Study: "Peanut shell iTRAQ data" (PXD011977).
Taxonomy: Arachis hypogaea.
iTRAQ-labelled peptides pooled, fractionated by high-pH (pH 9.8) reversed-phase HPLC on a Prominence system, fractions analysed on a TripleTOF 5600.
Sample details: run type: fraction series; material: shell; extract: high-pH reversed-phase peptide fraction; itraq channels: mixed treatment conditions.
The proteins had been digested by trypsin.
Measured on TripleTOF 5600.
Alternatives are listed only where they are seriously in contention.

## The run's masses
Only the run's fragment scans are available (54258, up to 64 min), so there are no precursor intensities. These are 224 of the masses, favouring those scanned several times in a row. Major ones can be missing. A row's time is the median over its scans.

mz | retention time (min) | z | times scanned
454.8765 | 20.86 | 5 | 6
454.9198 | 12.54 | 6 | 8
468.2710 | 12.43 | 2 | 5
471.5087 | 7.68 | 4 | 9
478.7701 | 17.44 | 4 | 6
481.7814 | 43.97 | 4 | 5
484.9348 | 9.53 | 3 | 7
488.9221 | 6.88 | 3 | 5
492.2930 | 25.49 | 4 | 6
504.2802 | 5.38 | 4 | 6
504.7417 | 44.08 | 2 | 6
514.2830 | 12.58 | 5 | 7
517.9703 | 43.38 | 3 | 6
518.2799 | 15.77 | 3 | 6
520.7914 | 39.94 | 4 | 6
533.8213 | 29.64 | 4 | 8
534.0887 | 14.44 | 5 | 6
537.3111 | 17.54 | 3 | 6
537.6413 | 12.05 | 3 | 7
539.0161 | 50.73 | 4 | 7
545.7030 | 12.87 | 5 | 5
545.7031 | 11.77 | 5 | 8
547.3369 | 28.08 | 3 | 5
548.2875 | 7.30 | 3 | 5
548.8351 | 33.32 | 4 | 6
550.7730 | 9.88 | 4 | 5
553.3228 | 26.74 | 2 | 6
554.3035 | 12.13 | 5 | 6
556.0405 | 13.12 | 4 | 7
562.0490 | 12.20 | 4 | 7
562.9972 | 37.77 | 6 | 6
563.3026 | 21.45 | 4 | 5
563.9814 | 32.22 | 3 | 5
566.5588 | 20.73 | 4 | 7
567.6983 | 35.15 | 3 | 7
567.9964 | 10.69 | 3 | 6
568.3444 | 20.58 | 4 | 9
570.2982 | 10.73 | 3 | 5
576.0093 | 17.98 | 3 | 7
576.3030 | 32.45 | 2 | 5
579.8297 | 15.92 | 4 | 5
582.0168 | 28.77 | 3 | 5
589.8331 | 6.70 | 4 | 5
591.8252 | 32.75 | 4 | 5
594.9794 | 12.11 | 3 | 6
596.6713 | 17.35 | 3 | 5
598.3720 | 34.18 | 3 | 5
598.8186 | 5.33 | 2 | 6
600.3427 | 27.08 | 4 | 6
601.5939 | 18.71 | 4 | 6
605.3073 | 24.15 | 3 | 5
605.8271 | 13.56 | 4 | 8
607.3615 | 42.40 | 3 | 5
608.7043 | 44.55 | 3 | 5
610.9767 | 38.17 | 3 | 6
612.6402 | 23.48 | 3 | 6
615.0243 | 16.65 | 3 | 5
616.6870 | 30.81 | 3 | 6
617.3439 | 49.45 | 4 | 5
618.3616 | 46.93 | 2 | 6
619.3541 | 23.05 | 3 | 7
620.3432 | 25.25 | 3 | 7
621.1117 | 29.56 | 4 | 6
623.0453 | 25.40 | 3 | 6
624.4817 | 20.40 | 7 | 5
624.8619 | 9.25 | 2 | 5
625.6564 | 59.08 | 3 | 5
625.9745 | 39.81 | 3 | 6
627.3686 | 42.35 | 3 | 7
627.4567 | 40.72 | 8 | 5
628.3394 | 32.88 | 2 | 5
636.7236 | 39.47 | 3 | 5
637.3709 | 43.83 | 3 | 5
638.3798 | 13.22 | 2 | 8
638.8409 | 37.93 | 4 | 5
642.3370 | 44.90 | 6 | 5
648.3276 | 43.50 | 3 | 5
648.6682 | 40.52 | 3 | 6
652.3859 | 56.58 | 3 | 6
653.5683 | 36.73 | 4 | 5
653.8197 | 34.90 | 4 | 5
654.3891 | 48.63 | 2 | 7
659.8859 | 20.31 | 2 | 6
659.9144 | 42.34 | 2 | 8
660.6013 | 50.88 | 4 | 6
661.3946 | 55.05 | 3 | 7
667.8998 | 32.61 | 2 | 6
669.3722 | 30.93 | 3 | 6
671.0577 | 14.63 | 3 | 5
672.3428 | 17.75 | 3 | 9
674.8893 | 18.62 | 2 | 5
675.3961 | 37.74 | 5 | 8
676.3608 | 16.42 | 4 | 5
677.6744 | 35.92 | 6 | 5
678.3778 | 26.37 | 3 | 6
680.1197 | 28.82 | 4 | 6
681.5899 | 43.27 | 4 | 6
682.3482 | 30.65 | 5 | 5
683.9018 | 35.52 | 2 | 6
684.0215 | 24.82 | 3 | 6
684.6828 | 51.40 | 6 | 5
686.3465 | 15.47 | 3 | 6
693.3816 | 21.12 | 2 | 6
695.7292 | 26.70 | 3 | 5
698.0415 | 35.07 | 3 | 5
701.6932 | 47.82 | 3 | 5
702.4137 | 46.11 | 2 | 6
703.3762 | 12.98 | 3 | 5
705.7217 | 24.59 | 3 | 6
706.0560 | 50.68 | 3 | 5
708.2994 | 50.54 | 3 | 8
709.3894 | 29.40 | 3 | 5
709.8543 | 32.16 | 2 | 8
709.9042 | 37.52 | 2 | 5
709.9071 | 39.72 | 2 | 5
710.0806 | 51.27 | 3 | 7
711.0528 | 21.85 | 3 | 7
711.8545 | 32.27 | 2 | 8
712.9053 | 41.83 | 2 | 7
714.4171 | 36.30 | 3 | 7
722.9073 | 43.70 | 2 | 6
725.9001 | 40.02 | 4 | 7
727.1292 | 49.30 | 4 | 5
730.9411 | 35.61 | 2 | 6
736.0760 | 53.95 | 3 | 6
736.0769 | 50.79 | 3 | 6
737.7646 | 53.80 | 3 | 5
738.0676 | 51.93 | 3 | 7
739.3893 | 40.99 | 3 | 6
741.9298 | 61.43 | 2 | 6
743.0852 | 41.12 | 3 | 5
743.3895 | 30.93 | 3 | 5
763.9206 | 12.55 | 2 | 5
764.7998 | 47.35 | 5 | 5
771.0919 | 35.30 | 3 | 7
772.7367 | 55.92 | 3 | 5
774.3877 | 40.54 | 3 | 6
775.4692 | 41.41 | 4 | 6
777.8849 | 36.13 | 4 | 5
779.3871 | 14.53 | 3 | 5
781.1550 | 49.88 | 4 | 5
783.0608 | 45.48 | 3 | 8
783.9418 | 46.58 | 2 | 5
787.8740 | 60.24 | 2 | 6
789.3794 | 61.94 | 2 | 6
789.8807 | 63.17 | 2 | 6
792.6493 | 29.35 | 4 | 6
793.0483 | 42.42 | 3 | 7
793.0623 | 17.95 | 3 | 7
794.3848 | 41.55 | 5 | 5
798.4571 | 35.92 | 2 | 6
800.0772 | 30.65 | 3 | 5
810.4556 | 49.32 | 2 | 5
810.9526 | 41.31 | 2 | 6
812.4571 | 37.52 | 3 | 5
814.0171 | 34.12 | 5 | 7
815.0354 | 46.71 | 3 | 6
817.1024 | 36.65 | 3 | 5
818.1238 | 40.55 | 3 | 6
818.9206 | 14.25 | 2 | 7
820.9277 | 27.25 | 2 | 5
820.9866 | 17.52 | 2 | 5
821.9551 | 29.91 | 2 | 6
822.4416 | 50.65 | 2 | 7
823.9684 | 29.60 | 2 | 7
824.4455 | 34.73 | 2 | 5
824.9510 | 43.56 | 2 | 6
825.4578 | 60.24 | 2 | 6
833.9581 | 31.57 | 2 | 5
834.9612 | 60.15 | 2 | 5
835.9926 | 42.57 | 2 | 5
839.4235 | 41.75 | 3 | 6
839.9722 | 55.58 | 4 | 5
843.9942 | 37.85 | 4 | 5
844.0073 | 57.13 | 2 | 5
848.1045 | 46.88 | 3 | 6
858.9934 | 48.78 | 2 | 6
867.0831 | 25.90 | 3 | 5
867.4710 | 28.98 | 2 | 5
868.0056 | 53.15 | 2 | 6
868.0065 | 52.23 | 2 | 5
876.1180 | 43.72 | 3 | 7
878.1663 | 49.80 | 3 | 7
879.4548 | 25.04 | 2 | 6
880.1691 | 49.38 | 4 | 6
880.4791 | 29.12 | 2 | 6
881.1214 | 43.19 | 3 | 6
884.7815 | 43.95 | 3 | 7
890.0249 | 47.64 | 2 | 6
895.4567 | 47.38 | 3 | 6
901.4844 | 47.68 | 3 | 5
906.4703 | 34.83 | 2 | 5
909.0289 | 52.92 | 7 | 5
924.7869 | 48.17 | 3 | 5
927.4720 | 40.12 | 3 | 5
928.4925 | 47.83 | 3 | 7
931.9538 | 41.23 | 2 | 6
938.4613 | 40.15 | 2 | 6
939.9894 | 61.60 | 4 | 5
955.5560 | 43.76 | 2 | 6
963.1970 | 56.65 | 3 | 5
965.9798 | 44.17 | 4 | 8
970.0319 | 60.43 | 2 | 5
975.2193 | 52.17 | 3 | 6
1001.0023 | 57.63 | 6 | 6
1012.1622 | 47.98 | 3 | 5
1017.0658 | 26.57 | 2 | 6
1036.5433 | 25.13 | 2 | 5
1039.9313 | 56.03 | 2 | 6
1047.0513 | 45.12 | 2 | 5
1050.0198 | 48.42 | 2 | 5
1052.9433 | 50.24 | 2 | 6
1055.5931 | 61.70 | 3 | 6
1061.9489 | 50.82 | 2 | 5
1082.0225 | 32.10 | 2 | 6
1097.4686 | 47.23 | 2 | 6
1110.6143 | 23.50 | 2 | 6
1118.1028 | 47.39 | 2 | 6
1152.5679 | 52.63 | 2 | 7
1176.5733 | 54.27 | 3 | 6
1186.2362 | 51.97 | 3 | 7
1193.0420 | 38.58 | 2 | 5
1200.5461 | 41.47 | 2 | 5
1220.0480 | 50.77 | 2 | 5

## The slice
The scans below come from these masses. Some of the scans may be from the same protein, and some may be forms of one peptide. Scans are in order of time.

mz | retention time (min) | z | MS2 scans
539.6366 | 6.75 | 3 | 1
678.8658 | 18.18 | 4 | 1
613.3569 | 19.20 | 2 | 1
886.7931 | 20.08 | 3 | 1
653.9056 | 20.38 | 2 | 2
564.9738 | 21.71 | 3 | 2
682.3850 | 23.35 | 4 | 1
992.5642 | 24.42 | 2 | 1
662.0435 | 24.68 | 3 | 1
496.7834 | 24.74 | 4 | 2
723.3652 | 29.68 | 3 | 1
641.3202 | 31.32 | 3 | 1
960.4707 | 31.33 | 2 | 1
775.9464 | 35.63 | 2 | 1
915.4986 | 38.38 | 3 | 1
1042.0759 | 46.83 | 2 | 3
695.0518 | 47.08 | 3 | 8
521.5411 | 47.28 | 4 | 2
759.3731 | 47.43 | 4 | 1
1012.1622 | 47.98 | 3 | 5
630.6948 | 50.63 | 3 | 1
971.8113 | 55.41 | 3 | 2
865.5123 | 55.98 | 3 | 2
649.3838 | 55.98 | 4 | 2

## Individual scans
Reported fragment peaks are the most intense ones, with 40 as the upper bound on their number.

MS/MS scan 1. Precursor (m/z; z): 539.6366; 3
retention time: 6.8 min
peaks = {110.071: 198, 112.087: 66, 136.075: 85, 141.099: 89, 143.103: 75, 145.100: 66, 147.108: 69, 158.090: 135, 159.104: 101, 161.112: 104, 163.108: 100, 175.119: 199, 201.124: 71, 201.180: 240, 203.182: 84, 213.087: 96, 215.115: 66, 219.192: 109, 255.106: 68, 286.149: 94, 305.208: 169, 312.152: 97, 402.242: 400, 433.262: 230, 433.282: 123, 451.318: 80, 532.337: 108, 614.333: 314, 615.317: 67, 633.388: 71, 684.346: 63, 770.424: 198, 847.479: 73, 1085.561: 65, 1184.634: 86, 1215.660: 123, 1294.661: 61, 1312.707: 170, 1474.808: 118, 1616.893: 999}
Peak assignments:
* 112.09 = immonium R-17
* 158.09 = y1-17
* 175.12 = y1
* 215.12 = y2-17
* 286.15 = y3-17
* 312.15 = int. PDV
* 402.24 = y4
* 532.34 = b2
* 614.33 = y6
* 633.39 = b3
* 770.42 = y7
* 847.48 = b5
* 1085.56 = y10
* 1184.63 = y11
* 1215.66 = b8
* 1616.89 = parent
Candidates:
* [iTRAQ8plex]-QVTVDRPDVAGR, 0.99

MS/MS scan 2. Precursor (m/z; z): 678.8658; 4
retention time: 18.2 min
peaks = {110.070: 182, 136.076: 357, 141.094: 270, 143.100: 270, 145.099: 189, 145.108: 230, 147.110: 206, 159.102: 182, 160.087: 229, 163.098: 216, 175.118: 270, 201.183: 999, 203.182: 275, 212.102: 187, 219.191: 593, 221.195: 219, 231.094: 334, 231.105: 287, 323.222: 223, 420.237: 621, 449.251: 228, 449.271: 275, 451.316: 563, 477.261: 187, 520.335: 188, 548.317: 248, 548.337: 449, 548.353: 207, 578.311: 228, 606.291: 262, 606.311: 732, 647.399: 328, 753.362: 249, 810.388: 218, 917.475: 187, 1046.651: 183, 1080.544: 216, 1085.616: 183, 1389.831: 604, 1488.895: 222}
Peak assignments:
* 420.24 = b1
* 451.32 = y1
* 477.26 = b2
* 578.31 = a3
* 753.36 = b4
* 810.39 = b5
* 1046.65 = y7
* 1389.83 = y10
* 1488.90 = y11
Candidates:
* [iTRAQ8plex]-DGEFGNNDAVTEITVRPAAK[iTRAQ8plex], 0.90

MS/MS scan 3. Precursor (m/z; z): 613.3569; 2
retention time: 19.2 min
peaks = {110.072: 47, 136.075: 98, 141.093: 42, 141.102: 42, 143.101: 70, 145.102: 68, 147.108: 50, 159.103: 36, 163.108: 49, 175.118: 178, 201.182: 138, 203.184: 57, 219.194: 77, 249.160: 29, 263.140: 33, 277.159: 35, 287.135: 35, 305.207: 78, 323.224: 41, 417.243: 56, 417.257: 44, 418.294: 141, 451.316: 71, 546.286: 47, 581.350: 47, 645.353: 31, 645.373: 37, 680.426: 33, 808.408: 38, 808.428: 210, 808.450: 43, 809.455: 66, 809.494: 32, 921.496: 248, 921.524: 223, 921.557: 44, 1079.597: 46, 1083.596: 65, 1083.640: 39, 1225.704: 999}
Peak assignments:
* 136.08 = immonium Y
* 175.12 = y1
* 287.14 = y2-17
* 417.24 = y3
* 418.29 = b1
* 546.29 = y4
* 581.35 = b2
* 645.35 = y5
* 680.43 = b3
* 808.41 = y6
* 1225.70 = parent
Candidates:
* [iTRAQ8plex]-IYVEIER, 0.99

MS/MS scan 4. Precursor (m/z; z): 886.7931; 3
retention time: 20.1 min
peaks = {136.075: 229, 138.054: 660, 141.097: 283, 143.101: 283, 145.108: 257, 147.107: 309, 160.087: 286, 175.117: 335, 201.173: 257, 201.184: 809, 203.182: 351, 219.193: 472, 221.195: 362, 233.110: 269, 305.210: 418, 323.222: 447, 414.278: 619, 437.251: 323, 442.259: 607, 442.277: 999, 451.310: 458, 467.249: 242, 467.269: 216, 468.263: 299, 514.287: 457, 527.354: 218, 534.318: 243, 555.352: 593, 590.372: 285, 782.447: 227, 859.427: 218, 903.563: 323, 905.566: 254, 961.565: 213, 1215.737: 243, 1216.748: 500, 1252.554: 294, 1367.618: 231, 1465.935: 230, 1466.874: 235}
Peak assignments: none made
Candidates: no peptide assigned

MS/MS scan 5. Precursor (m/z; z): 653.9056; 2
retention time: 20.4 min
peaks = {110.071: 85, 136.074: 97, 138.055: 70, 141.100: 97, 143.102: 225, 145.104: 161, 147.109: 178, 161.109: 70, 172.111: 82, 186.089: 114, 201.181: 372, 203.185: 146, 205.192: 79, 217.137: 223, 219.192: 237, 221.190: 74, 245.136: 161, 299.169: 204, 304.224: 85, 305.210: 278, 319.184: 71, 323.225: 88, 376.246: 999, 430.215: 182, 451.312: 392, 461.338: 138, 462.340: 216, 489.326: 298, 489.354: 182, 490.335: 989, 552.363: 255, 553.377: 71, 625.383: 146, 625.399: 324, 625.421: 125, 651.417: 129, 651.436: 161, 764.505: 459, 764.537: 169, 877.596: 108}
Peak assignments:
* 217.14 = a2
* 245.14 = b2
* 299.17 = int. LGQ
* 305.21 = intact tag
* 430.22 = b4
* 451.31 = y1
* 552.36 = y2
* 651.44 = y3
* 764.51 = y4
* 877.60 = y5
Candidates:
* MLGQILVTK[iTRAQ8plex], 0.99

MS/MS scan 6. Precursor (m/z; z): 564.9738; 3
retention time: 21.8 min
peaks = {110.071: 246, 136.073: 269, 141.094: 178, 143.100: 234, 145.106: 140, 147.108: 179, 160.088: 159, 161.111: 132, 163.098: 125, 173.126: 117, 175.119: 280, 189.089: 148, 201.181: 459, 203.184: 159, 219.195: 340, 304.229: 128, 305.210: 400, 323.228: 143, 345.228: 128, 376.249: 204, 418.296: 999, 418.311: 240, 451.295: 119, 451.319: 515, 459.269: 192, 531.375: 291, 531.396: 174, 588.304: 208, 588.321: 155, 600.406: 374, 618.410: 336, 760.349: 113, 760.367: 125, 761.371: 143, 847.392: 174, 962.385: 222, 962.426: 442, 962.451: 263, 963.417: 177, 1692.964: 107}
Peak assignments:
* 175.12 = y1
* 345.23 = y3
* 418.30 = b1
* 459.27 = y4
* 531.38 = b2
* 588.30 = y5
* 600.41 = b3-18
* 618.41 = b3
* 760.37 = y7
* 847.39 = y8
* 962.43 = y9
Candidates:
* [iTRAQ8plex]-LISLN[Deamidated]SGDENAVR, 0.95

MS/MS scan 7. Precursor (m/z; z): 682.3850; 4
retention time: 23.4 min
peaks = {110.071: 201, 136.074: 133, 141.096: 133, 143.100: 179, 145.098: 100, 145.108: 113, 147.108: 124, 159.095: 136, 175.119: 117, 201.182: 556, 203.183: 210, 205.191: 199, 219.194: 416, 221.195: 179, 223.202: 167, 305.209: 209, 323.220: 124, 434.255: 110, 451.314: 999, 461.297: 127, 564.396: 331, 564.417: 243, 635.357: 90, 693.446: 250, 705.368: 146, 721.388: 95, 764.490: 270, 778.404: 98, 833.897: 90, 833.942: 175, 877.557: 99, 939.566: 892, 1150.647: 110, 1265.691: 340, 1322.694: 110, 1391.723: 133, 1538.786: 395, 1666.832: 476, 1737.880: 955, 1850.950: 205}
Peak assignments: none made
Candidates: no reliable match

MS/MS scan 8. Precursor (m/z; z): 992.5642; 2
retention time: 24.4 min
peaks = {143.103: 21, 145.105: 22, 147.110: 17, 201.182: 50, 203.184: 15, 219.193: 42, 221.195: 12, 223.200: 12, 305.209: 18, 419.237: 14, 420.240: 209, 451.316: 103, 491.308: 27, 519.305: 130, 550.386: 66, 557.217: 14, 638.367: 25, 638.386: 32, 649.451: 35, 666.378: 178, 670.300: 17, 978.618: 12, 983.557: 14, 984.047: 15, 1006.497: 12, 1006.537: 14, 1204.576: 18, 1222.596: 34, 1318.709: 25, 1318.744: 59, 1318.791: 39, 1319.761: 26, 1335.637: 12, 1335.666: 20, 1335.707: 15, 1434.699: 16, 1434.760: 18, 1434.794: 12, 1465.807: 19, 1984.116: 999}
Peak assignments:
* 305.21 = intact tag
* 420.24 = b1
* 451.32 = y1
* 491.31 = a2
* 519.31 = b2
* 550.39 = y2
* 557.22 = int. PNESE
* 638.39 = a3
* 649.45 = y3
* 666.38 = b3
* 670.30 = int. PNESEI
* 978.62 = y6
* 983.56 = parent-18^2
* 984.05 = parent-17^2
* 1006.50 = b6
* 1204.58 = b8-18
* 1222.60 = b8
* 1318.74 = y9
* 1335.67 = b9
* 1434.76 = b10
* 1465.81 = y10
* 1984.12 = parent
Candidates:
* [iTRAQ8plex]-DVFPNESEIVVK[iTRAQ8plex], 0.99

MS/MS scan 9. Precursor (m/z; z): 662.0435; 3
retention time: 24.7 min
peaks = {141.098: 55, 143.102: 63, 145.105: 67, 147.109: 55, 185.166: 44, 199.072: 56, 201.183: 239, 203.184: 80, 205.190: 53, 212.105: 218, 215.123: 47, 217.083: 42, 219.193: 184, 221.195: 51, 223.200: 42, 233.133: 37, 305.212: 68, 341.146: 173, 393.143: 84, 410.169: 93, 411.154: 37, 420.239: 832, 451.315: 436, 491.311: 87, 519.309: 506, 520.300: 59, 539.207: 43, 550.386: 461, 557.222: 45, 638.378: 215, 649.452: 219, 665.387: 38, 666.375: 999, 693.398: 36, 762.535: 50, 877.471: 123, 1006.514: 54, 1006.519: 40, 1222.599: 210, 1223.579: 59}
The same neutral mass as scan 8, in a different charge state and at about the same time. The peaks in common include scan 8's b1, b2, b3, b6, b8, y1, y2 and y3.
Peak assignments:
* 199.07 = int. ES-18
* 212.11 = int. PN
* 217.08 = int. ES
* 305.21 = intact tag
* 341.15 = int. PNE
* 420.24 = b1
* 451.32 = y1
* 491.31 = a2
* 519.31 = b2
* 550.39 = y2
* 557.22 = int. PNESE
* 638.38 = a3
* 649.45 = y3
* 666.38 = b3
* 762.54 = y4
* 877.47 = b5
* 1006.51 = b6
* 1222.60 = b8
Candidates:
* [iTRAQ8plex]-DVFPNESEIVVK[iTRAQ8plex], 0.99

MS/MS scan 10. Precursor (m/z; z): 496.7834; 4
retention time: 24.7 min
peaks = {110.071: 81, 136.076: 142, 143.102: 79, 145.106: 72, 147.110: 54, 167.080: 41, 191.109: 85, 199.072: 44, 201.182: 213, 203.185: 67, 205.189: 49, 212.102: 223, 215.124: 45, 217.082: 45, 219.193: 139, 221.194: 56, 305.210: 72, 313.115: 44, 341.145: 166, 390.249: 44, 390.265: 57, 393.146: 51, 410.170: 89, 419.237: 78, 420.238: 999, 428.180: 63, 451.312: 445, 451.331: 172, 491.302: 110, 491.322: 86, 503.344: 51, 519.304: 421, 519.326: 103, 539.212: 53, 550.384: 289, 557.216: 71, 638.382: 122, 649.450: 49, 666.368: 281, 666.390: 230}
The same neutral mass as scan 9, at another charge and at about the same time. Shared peaks include that scan's b1, b2, b3, y1, y2 and y3.
Peak assignments:
* 199.07 = int. ES-18
* 212.10 = int. PN
* 217.08 = int. ES
* 305.21 = intact tag
* 341.15 = int. PNE
* 420.24 = b1
* 451.31 = y1
* 491.32 = a2
* 519.30 = b2
* 550.38 = y2
* 557.22 = int. PNESE
* 638.38 = a3
* 649.45 = y3
* 666.37 = b3
Candidates:
* [iTRAQ8plex]-DVFPNESEIVVK[iTRAQ8plex], 0.99

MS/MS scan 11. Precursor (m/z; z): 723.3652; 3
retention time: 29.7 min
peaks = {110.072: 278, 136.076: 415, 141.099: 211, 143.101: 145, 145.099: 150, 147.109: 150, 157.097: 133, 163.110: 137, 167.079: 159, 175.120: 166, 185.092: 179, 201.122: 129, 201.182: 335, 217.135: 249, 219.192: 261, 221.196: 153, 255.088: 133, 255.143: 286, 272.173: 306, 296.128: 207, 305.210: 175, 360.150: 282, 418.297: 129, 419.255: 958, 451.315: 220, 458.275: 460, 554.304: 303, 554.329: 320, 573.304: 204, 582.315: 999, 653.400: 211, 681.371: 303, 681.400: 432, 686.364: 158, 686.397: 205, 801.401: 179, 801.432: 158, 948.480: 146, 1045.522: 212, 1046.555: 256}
Peak assignments:
* 136.08 = immonium Y
* 157.10 = int. PS-28
* 175.12 = y1
* 185.09 = int. PS
* 255.14 = y2-17
* 272.17 = y2
* 419.26 = b1
* 458.28 = y4
* 554.33 = a2
* 573.30 = y5
* 582.32 = b2
* 653.40 = a3
* 681.40 = b3
* 801.40 = y7
* 948.48 = y8
* 1045.52 = y9
Candidates:
* [iTRAQ8plex]-NYVPSEEPFDIN[Deamidated]SVPR, 0.99

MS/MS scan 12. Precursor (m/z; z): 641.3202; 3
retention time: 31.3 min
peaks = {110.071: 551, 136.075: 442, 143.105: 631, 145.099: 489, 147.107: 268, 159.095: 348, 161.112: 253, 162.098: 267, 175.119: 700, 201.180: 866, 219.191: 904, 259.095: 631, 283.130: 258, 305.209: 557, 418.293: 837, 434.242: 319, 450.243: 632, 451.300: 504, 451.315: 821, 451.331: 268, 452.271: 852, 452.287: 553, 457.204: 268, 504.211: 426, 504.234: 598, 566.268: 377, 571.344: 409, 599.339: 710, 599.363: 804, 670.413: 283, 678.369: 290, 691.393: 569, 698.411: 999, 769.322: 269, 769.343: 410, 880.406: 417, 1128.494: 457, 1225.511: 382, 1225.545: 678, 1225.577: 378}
Peak assignments:
* 175.12 = y1
* 305.21 = intact tag
* 418.29 = b1
* 450.24 = y3
* 678.37 = y5
* 691.39 = b4
* 880.41 = y7
Candidates:
* [iTRAQ8plex]-LTGDFSDDSLDFQR via the M+2 peak, 0.75
* other, 0.25

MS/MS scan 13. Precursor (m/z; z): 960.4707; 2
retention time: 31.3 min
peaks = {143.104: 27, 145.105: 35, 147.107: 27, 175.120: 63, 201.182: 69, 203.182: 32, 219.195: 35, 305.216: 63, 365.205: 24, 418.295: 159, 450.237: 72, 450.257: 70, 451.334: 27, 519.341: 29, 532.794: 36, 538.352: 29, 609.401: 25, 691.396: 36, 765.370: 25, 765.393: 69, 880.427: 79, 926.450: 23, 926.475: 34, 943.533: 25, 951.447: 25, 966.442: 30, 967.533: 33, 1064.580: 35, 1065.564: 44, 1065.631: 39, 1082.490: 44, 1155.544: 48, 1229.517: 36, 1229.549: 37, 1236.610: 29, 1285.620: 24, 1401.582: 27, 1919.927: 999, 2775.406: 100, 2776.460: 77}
Peak assignments:
* 175.12 = y1
* 305.22 = intact tag
* 418.30 = b1
* 450.24 = y3
* 519.34 = b2
* 691.40 = b4
* 765.39 = y6
* 880.43 = y7
* 951.45 = parent-18^2
* 1082.49 = y9
* 1155.54 = b8
* 1229.55 = y10
* 1401.58 = y12
* 1919.93 = parent
Candidates:
* [iTRAQ8plex]-LTGDFSDDSLDFQR, 0.99

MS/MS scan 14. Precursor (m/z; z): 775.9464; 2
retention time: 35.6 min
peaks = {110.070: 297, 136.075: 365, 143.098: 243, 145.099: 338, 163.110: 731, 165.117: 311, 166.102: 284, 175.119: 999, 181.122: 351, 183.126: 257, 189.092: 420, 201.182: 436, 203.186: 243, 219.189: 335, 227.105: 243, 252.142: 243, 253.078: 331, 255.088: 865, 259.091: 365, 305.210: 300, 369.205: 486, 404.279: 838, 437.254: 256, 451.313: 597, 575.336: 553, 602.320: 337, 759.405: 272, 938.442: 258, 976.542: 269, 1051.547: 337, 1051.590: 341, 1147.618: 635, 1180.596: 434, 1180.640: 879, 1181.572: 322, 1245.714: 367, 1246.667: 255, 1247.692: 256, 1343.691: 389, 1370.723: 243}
Peak assignments:
* 175.12 = y1
* 404.28 = b1
* 575.34 = y4
* 1147.62 = y10
Candidates:
* [iTRAQ8plex]-VSVGTLDWITR, 0.90

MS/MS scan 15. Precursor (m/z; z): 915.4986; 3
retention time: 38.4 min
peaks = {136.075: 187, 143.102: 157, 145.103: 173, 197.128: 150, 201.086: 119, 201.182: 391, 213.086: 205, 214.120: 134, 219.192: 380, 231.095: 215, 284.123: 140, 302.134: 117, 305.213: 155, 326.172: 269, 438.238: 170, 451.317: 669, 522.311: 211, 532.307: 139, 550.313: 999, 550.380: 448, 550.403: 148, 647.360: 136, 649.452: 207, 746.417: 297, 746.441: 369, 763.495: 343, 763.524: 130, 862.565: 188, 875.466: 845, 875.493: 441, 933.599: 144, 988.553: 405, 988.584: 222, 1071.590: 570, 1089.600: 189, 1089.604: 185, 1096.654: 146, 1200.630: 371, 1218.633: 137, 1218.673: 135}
Peak assignments:
* 136.08 = immonium Y
* 197.13 = int. PV
* 201.09 = int. EA
* 213.09 = int. TE-18
* 214.12 = int. VN
* 231.10 = int. TE
* 284.12 = int. TEA-18
* 302.13 = int. TEA
* 305.21 = intact tag
* 326.17 = int. PVE
* 451.32 = y1
* 522.31 = a3
* 532.31 = b3-18
* 550.31 = b3
* 550.38 = y2
* 647.36 = b4
* 649.45 = y3
* 746.44 = b5
* 763.50 = y4
* 862.57 = y5
* 875.47 = b6
* 933.60 = y6
* 988.55 = b7
* 1071.59 = b8-18
* 1089.60 = b8
* 1096.65 = y7
* 1200.63 = b9-18
* 1218.63 = b9
Candidates:
* [iTRAQ8plex]-SSAPVELTEAETEYAVNVVK[iTRAQ8plex], 0.99

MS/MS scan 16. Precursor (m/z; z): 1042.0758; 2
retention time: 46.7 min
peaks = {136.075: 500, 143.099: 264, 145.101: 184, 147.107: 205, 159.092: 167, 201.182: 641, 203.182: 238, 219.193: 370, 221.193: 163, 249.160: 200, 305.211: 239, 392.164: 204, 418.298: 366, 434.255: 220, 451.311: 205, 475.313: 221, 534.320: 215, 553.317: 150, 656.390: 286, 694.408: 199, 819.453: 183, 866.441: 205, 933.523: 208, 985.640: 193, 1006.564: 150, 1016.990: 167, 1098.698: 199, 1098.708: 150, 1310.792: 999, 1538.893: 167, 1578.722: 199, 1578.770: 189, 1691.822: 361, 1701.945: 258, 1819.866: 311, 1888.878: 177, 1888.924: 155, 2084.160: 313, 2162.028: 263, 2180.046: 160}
Peak assignments:
* 159.09 = immonium W
* 305.21 = intact tag
* 418.30 = b1
* 451.31 = y1
* 475.31 = b2
* 694.41 = y4
* 819.45 = b5
* 866.44 = y6
Candidates:
* [iTRAQ8plex]-LGWASLWVGDEGGK[iTRAQ8plex], 0.90

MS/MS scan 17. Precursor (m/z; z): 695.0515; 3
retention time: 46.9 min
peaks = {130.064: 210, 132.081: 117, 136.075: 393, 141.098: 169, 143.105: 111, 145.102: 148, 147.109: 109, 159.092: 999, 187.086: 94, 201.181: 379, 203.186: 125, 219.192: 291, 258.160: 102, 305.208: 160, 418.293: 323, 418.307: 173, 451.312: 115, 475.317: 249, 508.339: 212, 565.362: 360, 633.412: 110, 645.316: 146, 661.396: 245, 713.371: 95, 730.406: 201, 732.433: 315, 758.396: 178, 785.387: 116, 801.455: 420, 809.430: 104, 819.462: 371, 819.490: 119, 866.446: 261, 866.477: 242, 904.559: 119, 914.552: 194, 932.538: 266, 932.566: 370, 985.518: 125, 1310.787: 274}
Same neutral mass as scan 16, at another charge and at about the same time. Shared peaks include scan 16's b1, b2, b5, y1 and y6.
Peak assignments:
* 159.09 = immonium W
* 418.29 = b1
* 451.31 = y1
* 475.32 = b2
* 508.34 = y2
* 565.36 = y3
* 633.41 = a3
* 661.40 = b3
* 732.43 = b4
* 801.46 = b5-18
* 809.43 = y5
* 819.46 = b5
* 866.45 = y6
* 904.56 = a6
* 914.55 = b6-18
* 932.54 = b6
Candidates:
* [iTRAQ8plex]-LGWASLWVGDEGGK[iTRAQ8plex], 0.99

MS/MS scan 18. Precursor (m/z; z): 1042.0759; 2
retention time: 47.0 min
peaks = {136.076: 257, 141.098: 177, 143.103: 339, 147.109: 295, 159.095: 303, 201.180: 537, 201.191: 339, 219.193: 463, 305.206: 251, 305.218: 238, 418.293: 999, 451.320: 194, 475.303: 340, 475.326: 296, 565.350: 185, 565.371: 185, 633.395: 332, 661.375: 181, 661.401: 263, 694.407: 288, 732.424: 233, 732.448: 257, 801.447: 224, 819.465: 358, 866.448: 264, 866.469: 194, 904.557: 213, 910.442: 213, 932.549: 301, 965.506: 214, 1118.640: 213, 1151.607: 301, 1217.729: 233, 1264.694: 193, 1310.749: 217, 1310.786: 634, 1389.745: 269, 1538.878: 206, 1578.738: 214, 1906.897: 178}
The same precursor as scan 16 and at about the same time. Shared peaks include that scan's b1, b5, y1, y4 and y6.
Peak assignments:
* 418.29 = b1
* 451.32 = y1
* 475.33 = b2
* 565.37 = y3
* 633.40 = a3
* 661.40 = b3
* 694.41 = y4
* 732.42 = b4
* 801.45 = b5-18
* 819.47 = b5
* 866.45 = y6
* 904.56 = a6
* 932.55 = b6
* 965.51 = y7
* 1118.64 = b7
* 1151.61 = y8
* 1264.69 = y9
* 1389.75 = b10
Candidates:
* [iTRAQ8plex]-LGWASLWVGDEGGK[iTRAQ8plex], 0.99

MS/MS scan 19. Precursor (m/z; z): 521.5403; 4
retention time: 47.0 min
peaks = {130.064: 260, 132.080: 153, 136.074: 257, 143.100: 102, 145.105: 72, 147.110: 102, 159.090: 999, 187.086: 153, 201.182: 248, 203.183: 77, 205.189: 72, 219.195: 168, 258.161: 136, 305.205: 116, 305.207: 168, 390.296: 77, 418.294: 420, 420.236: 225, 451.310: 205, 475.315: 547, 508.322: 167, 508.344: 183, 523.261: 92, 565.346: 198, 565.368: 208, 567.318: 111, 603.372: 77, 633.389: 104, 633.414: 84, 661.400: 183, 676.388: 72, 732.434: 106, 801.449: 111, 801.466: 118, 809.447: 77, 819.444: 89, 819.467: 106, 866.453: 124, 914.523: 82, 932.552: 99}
Same neutral mass as scan 17, in a different charge state and at about the same time. Recurring here: scan 17's b3, b4, b5, b6, y1, y2, y3 and y6.
Peak assignments:
* 159.09 = immonium W
* 390.30 = a1
* 418.29 = b1
* 451.31 = y1
* 475.32 = b2
* 508.34 = y2
* 565.37 = y3
* 633.41 = a3
* 661.40 = b3
* 676.39 = y4-18
* 732.43 = b4
* 801.45 = b5-18
* 819.47 = b5
* 866.45 = y6
* 914.52 = b6-18
* 932.55 = b6
Candidates:
* [iTRAQ8plex]-LGWASLWVGDEGGK[iTRAQ8plex], 0.99

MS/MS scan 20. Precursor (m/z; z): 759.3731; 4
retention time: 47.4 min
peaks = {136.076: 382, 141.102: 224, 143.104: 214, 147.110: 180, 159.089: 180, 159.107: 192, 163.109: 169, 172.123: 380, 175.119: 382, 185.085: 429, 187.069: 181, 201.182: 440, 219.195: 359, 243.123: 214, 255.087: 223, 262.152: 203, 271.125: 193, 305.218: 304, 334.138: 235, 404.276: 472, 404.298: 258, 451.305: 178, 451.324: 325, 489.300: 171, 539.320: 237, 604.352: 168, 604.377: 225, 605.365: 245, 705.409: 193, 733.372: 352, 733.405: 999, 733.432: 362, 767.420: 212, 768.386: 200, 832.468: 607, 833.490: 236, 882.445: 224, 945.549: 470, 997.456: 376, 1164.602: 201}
Peak assignments:
* 175.12 = y1
* 262.15 = y2
* 334.14 = int. FGE
* 404.28 = b1
* 604.35 = b3
* 705.41 = a4
* 733.41 = b4
* 832.47 = b5
* 945.55 = b6
Candidates:
* [iTRAQ8plex]-VAEEVIFGEENVTTGASNDFMQVSR via the M+1 peak, 0.45
* [iTRAQ8plex]-VAEEVIFGEENVTTGASN[Deamidated]DFMQVSR, 0.20
* [iTRAQ8plex]-VAEEVIFGEEN[Deamidated]VTTGASNDFMQVSR, 0.15
* [iTRAQ8plex]-VAEEVIFGEENVTTGASNDFMQ[Deamidated]VSR, 0.10
* other, 0.10

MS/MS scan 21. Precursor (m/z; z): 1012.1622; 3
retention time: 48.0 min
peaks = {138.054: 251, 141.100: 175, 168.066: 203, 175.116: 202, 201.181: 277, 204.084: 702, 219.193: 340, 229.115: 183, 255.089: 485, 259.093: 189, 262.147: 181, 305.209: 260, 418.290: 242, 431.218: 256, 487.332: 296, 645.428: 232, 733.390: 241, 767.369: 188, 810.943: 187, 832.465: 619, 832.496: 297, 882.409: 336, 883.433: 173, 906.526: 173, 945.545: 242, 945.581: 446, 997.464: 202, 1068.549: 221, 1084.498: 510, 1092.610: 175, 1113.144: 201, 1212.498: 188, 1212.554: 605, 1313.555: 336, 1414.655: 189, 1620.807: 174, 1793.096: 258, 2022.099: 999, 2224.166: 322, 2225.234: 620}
Peak assignments:
* 175.12 = y1
* 262.15 = y2
* 305.21 = intact tag
* 733.39 = b4
* 767.37 = y6
* 832.47 = b5
* 882.41 = y7
* 945.55 = b6
* 1092.61 = b7
* 1212.55 = y11
* 1313.56 = y12
* 1414.66 = y13
* 1620.81 = b12
Candidates:
* [iTRAQ8plex]-VAEEVIFGEENVTTGASN[Deamidated]DFMQVSR, 0.85
* other, 0.15

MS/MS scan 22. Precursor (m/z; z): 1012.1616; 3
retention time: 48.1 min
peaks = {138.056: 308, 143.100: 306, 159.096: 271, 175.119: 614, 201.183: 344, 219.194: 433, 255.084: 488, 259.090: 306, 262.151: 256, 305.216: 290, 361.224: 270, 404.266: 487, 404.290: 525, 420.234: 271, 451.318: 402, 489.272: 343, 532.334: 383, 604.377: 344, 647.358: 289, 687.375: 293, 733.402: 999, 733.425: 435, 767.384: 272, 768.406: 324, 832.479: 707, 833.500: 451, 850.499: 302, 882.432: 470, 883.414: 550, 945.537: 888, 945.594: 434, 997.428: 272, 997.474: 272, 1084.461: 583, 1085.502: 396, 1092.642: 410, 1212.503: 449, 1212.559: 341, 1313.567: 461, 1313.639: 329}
Same precursor as scan 21 and at about the same time. The peaks in common include scan 21's b4, b5, b6, y1, y2, y6 and y12.
Peak assignments:
* 175.12 = y1
* 262.15 = y2
* 361.22 = y3
* 489.27 = y4
* 733.40 = b4
* 767.38 = y6
* 832.48 = b5
* 945.54 = b6
* 997.43 = y8
* 1084.46 = y9
* 1092.64 = b7
* 1313.57 = y12
Candidates:
* [iTRAQ8plex]-VAEEVIFGEENVTTGASN[Deamidated]DFMQVSR, 0.80
* [iTRAQ8plex]-VAEEVIFGEENVTTGASNDFMQVSR via the M+1 peak, 0.05

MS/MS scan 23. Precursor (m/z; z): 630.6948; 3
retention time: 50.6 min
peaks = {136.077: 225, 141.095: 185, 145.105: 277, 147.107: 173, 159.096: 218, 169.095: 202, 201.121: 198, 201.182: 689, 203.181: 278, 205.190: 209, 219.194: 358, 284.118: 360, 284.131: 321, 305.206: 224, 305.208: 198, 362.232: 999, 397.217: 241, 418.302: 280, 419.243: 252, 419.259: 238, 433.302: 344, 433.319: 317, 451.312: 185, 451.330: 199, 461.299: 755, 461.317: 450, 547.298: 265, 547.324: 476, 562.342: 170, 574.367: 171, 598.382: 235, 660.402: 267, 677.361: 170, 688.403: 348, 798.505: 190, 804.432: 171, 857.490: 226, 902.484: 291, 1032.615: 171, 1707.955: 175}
Peak assignments:
* 419.26 = b1
* 547.32 = b2
* 660.40 = b3
* 688.40 = y6
* 857.49 = b5-18
* 902.48 = y8
Candidates:
* [iTRAQ8plex]-NQLSQLVDALELSR, 0.90

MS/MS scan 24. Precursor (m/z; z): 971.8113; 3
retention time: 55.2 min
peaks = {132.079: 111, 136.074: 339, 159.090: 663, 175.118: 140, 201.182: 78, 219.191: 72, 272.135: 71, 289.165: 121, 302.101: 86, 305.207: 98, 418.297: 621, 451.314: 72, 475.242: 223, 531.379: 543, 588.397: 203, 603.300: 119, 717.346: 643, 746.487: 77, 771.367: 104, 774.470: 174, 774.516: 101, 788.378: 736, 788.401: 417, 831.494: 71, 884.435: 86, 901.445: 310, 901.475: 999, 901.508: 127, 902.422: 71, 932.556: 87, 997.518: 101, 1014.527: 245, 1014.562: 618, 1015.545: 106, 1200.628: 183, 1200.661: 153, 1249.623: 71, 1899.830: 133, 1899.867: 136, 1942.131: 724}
Peak assignments:
* 136.07 = immonium Y
* 159.09 = immonium W
* 175.12 = y1
* 272.14 = y2-17
* 289.17 = y2
* 302.10 = int. DGE
* 418.30 = b1
* 475.24 = y3
* 531.38 = b2
* 588.40 = b3
* 603.30 = y4
* 717.35 = y5
* 746.49 = a4
* 771.37 = y6-17
* 774.47 = b4
* 788.38 = y6
* 831.49 = b5
* 884.44 = y7-17
* 901.48 = y7
* 932.56 = b6
* 997.52 = y8-17
* 1014.56 = y8
* 1200.63 = y9
* 1249.62 = b9
* 1899.87 = b14
Candidates:
* [iTRAQ8plex]-LIGWGTSDDGEDYWLLANQWNR, 0.99

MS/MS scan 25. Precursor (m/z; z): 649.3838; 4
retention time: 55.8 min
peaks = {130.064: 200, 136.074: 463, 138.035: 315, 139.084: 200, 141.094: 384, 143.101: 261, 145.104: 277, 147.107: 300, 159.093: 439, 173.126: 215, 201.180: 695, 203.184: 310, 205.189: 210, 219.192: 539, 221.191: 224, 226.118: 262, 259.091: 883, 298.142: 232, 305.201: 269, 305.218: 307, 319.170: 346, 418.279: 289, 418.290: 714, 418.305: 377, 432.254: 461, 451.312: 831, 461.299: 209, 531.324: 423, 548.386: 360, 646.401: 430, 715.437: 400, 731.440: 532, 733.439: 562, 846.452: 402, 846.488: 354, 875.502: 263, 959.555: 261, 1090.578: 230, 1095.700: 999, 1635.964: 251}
Peak assignments:
* 319.17 = y3
* 418.29 = b1
* 432.25 = y4
* 531.32 = y5
* 646.40 = b3
* 715.44 = b4-18
* 731.44 = y7
* 733.44 = b4
* 846.45 = y8
* 959.56 = y9
* 1090.58 = b7
* 1635.96 = b9
Candidates:
* [iTRAQ8plex]-LLDSIEDLK[iTRAQ8plex]LDSIVLGSR, 0.99

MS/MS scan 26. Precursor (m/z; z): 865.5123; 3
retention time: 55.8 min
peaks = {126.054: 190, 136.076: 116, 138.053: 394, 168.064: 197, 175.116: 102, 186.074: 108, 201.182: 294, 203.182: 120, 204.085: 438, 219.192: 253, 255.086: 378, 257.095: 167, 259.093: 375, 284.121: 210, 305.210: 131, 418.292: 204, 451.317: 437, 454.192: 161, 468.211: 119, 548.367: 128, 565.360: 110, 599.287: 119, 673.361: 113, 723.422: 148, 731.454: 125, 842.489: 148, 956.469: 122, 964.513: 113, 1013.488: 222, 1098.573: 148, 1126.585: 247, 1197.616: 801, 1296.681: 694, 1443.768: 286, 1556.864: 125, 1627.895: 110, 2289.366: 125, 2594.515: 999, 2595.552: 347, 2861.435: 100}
Peak assignments:
* 175.12 = y1
* 418.29 = b1
* 731.45 = y7
* 2594.52 = parent
Candidates:
* [iTRAQ8plex]-LLDSIEDLK[iTRAQ8plex]LDSIVLGSR, 0.60
* other, 0.40

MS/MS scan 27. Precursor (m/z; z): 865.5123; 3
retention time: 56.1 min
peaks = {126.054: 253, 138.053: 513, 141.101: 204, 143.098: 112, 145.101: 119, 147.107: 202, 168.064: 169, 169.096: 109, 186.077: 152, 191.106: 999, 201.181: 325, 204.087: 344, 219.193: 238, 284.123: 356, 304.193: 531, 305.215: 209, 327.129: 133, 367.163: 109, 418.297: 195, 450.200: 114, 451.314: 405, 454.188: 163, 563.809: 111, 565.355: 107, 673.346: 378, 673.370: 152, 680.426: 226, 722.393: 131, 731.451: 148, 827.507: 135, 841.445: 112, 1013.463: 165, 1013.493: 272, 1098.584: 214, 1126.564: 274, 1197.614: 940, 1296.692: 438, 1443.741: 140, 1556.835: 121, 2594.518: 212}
Peak assignments:
* 305.22 = intact tag
* 418.30 = b1
* 731.45 = y7
* 2594.52 = parent
Candidates:
* [iTRAQ8plex]-LLDSIEDLK[iTRAQ8plex]LDSIVLGSR, 0.60
* other, 0.40

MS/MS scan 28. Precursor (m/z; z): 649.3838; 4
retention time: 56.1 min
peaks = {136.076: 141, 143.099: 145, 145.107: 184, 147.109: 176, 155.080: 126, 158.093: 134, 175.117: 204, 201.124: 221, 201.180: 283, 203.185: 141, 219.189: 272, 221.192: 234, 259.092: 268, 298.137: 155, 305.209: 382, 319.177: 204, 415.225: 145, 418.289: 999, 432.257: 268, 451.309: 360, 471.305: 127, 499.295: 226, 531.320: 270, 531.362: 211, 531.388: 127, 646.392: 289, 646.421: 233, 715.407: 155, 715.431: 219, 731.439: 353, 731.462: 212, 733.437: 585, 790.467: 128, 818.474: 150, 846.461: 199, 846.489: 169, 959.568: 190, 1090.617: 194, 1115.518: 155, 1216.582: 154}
The same precursor as scan 25 and at about the same time. Shared peaks include that scan's b1, b4, y3, y4, y5, y7, y8 and y9.
Peak assignments:
* 158.09 = y1-17
* 175.12 = y1
* 201.12 = int. SI
* 305.21 = intact tag
* 319.18 = y3
* 415.23 = y4-17
* 418.29 = b1
* 432.26 = y4
* 531.32 = y5
* 531.39 = b2
* 715.43 = b4-18
* 731.44 = y7
* 733.44 = b4
* 846.46 = y8
* 959.57 = y9
Candidates:
* [iTRAQ8plex]-LLDSIEDLK[iTRAQ8plex]LDSIVLGSR, 0.99

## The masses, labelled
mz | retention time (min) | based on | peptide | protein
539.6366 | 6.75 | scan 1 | [iTRAQ8plex]-QVTVDRPDVAGR | Uncharacterized protein (A0A444YG83)
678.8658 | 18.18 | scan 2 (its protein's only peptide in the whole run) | [iTRAQ8plex]-DGEFGNNDAVTEITVRPAAK[iTRAQ8plex] | Patellin-3 (A0A444XWS8) (rests on one peptide)
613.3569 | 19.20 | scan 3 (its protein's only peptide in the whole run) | [iTRAQ8plex]-IYVEIER | Uncharacterized protein (A0A444X539) (rests on one peptide)
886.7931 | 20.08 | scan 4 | unknown | -
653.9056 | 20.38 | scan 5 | MLGQILVTK[iTRAQ8plex] | Succinate--CoA ligase [ADP-forming] subunit beta, mitochondrial (A0A445EGP6)
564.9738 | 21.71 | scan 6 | [iTRAQ8plex]-LISLN[Deamidated]SGDENAVR | 3-hydroxyisobutyryl-CoA hydrolase (A0A445BA00)
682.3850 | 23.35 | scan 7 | unknown | -
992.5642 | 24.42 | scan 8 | [iTRAQ8plex]-DVFPNESEIVVK[iTRAQ8plex] | Succinate--CoA ligase [ADP-forming] subunit beta, mitochondrial (A0A445EGP6)
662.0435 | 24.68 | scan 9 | [iTRAQ8plex]-DVFPNESEIVVK[iTRAQ8plex] | Succinate--CoA ligase [ADP-forming] subunit beta, mitochondrial (A0A445EGP6)
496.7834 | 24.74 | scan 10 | [iTRAQ8plex]-DVFPNESEIVVK[iTRAQ8plex] | Succinate--CoA ligase [ADP-forming] subunit beta, mitochondrial (A0A445EGP6)
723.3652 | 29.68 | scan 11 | [iTRAQ8plex]-NYVPSEEPFDIN[Deamidated]SVPR | Coatomer subunit gamma (A0A445E3K4)
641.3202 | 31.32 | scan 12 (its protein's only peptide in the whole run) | [iTRAQ8plex]-LTGDFSDDSLDFQR via the M+2 peak (uncertain) | FAE1-A, if the peptide is right (rests on one peptide)
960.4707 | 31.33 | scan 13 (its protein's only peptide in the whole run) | [iTRAQ8plex]-LTGDFSDDSLDFQR | FAE1-A (rests on one peptide)
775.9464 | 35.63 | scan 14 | [iTRAQ8plex]-VSVGTLDWITR | HMA domain-containing protein (A0A445DML3)
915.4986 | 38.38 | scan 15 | [iTRAQ8plex]-SSAPVELTEAETEYAVNVVK[iTRAQ8plex] | Coatomer subunit gamma (A0A445E3K4)
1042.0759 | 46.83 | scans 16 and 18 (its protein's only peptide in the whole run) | [iTRAQ8plex]-LGWASLWVGDEGGK[iTRAQ8plex] | Outer envelope pore protein 37, chloroplastic (A0A445EKL3) (rests on one peptide)
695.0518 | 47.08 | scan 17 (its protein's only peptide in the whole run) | [iTRAQ8plex]-LGWASLWVGDEGGK[iTRAQ8plex] | Outer envelope pore protein 37, chloroplastic (A0A445EKL3) (rests on one peptide)
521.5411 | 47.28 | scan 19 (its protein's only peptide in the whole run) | [iTRAQ8plex]-LGWASLWVGDEGGK[iTRAQ8plex] | Outer envelope pore protein 37, chloroplastic (A0A445EKL3) (rests on one peptide)
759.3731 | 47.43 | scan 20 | [iTRAQ8plex]-VAEEVIFGEENVTTGASNDFMQVSR via the M+1 peak (modification uncertain) | Uncharacterized protein (A0A444YG83)
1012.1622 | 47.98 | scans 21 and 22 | [iTRAQ8plex]-VAEEVIFGEENVTTGASN[Deamidated]DFMQVSR | Uncharacterized protein (A0A444YG83)
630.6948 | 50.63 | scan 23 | [iTRAQ8plex]-NQLSQLVDALELSR | HMA domain-containing protein (A0A445DML3)
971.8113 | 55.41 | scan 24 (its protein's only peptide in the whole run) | [iTRAQ8plex]-LIGWGTSDDGEDYWLLANQWNR | Peptidase C1A papain C-terminal domain-containing protein (A0A445CN03) (rests on one peptide)
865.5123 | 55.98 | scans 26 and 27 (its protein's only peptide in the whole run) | [iTRAQ8plex]-LLDSIEDLK[iTRAQ8plex]LDSIVLGSR (uncertain) | UspA domain-containing protein (A0A445DFY6), if the peptide is right (rests on one peptide)
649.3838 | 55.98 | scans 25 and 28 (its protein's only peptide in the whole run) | [iTRAQ8plex]-LLDSIEDLK[iTRAQ8plex]LDSIVLGSR | UspA domain-containing protein (A0A445DFY6) (rests on one peptide)

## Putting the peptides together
- Scans 1, 20, 21 and 22: 2 peptides of Uncharacterized protein (Ahy_B06g079784, A0A444YG83). These scans cover residues 1753-1764 and 1914-1938 of its 2043 residues.
- Scans 5, 8, 9 and 10: 2 peptides of Succinate--CoA ligase [ADP-forming] subunit beta, mitochondrial (Ahy_A02g009260, A0A445EGP6). These scans cover residues 64-75 and 111-119 of its 421 residues.
- Scans 11 and 15: 2 peptides of Coatomer subunit gamma (Ahy_A03g016545, A0A445E3K4). These scans cover residues 642-661 and 1455-1470 of its 1768 residues.
- Scans 14 and 23: 2 peptides of HMA domain-containing protein (Ahy_A03g010565, A0A445DML3). These scans cover residues 682-692 and 836-849 of its 947 residues.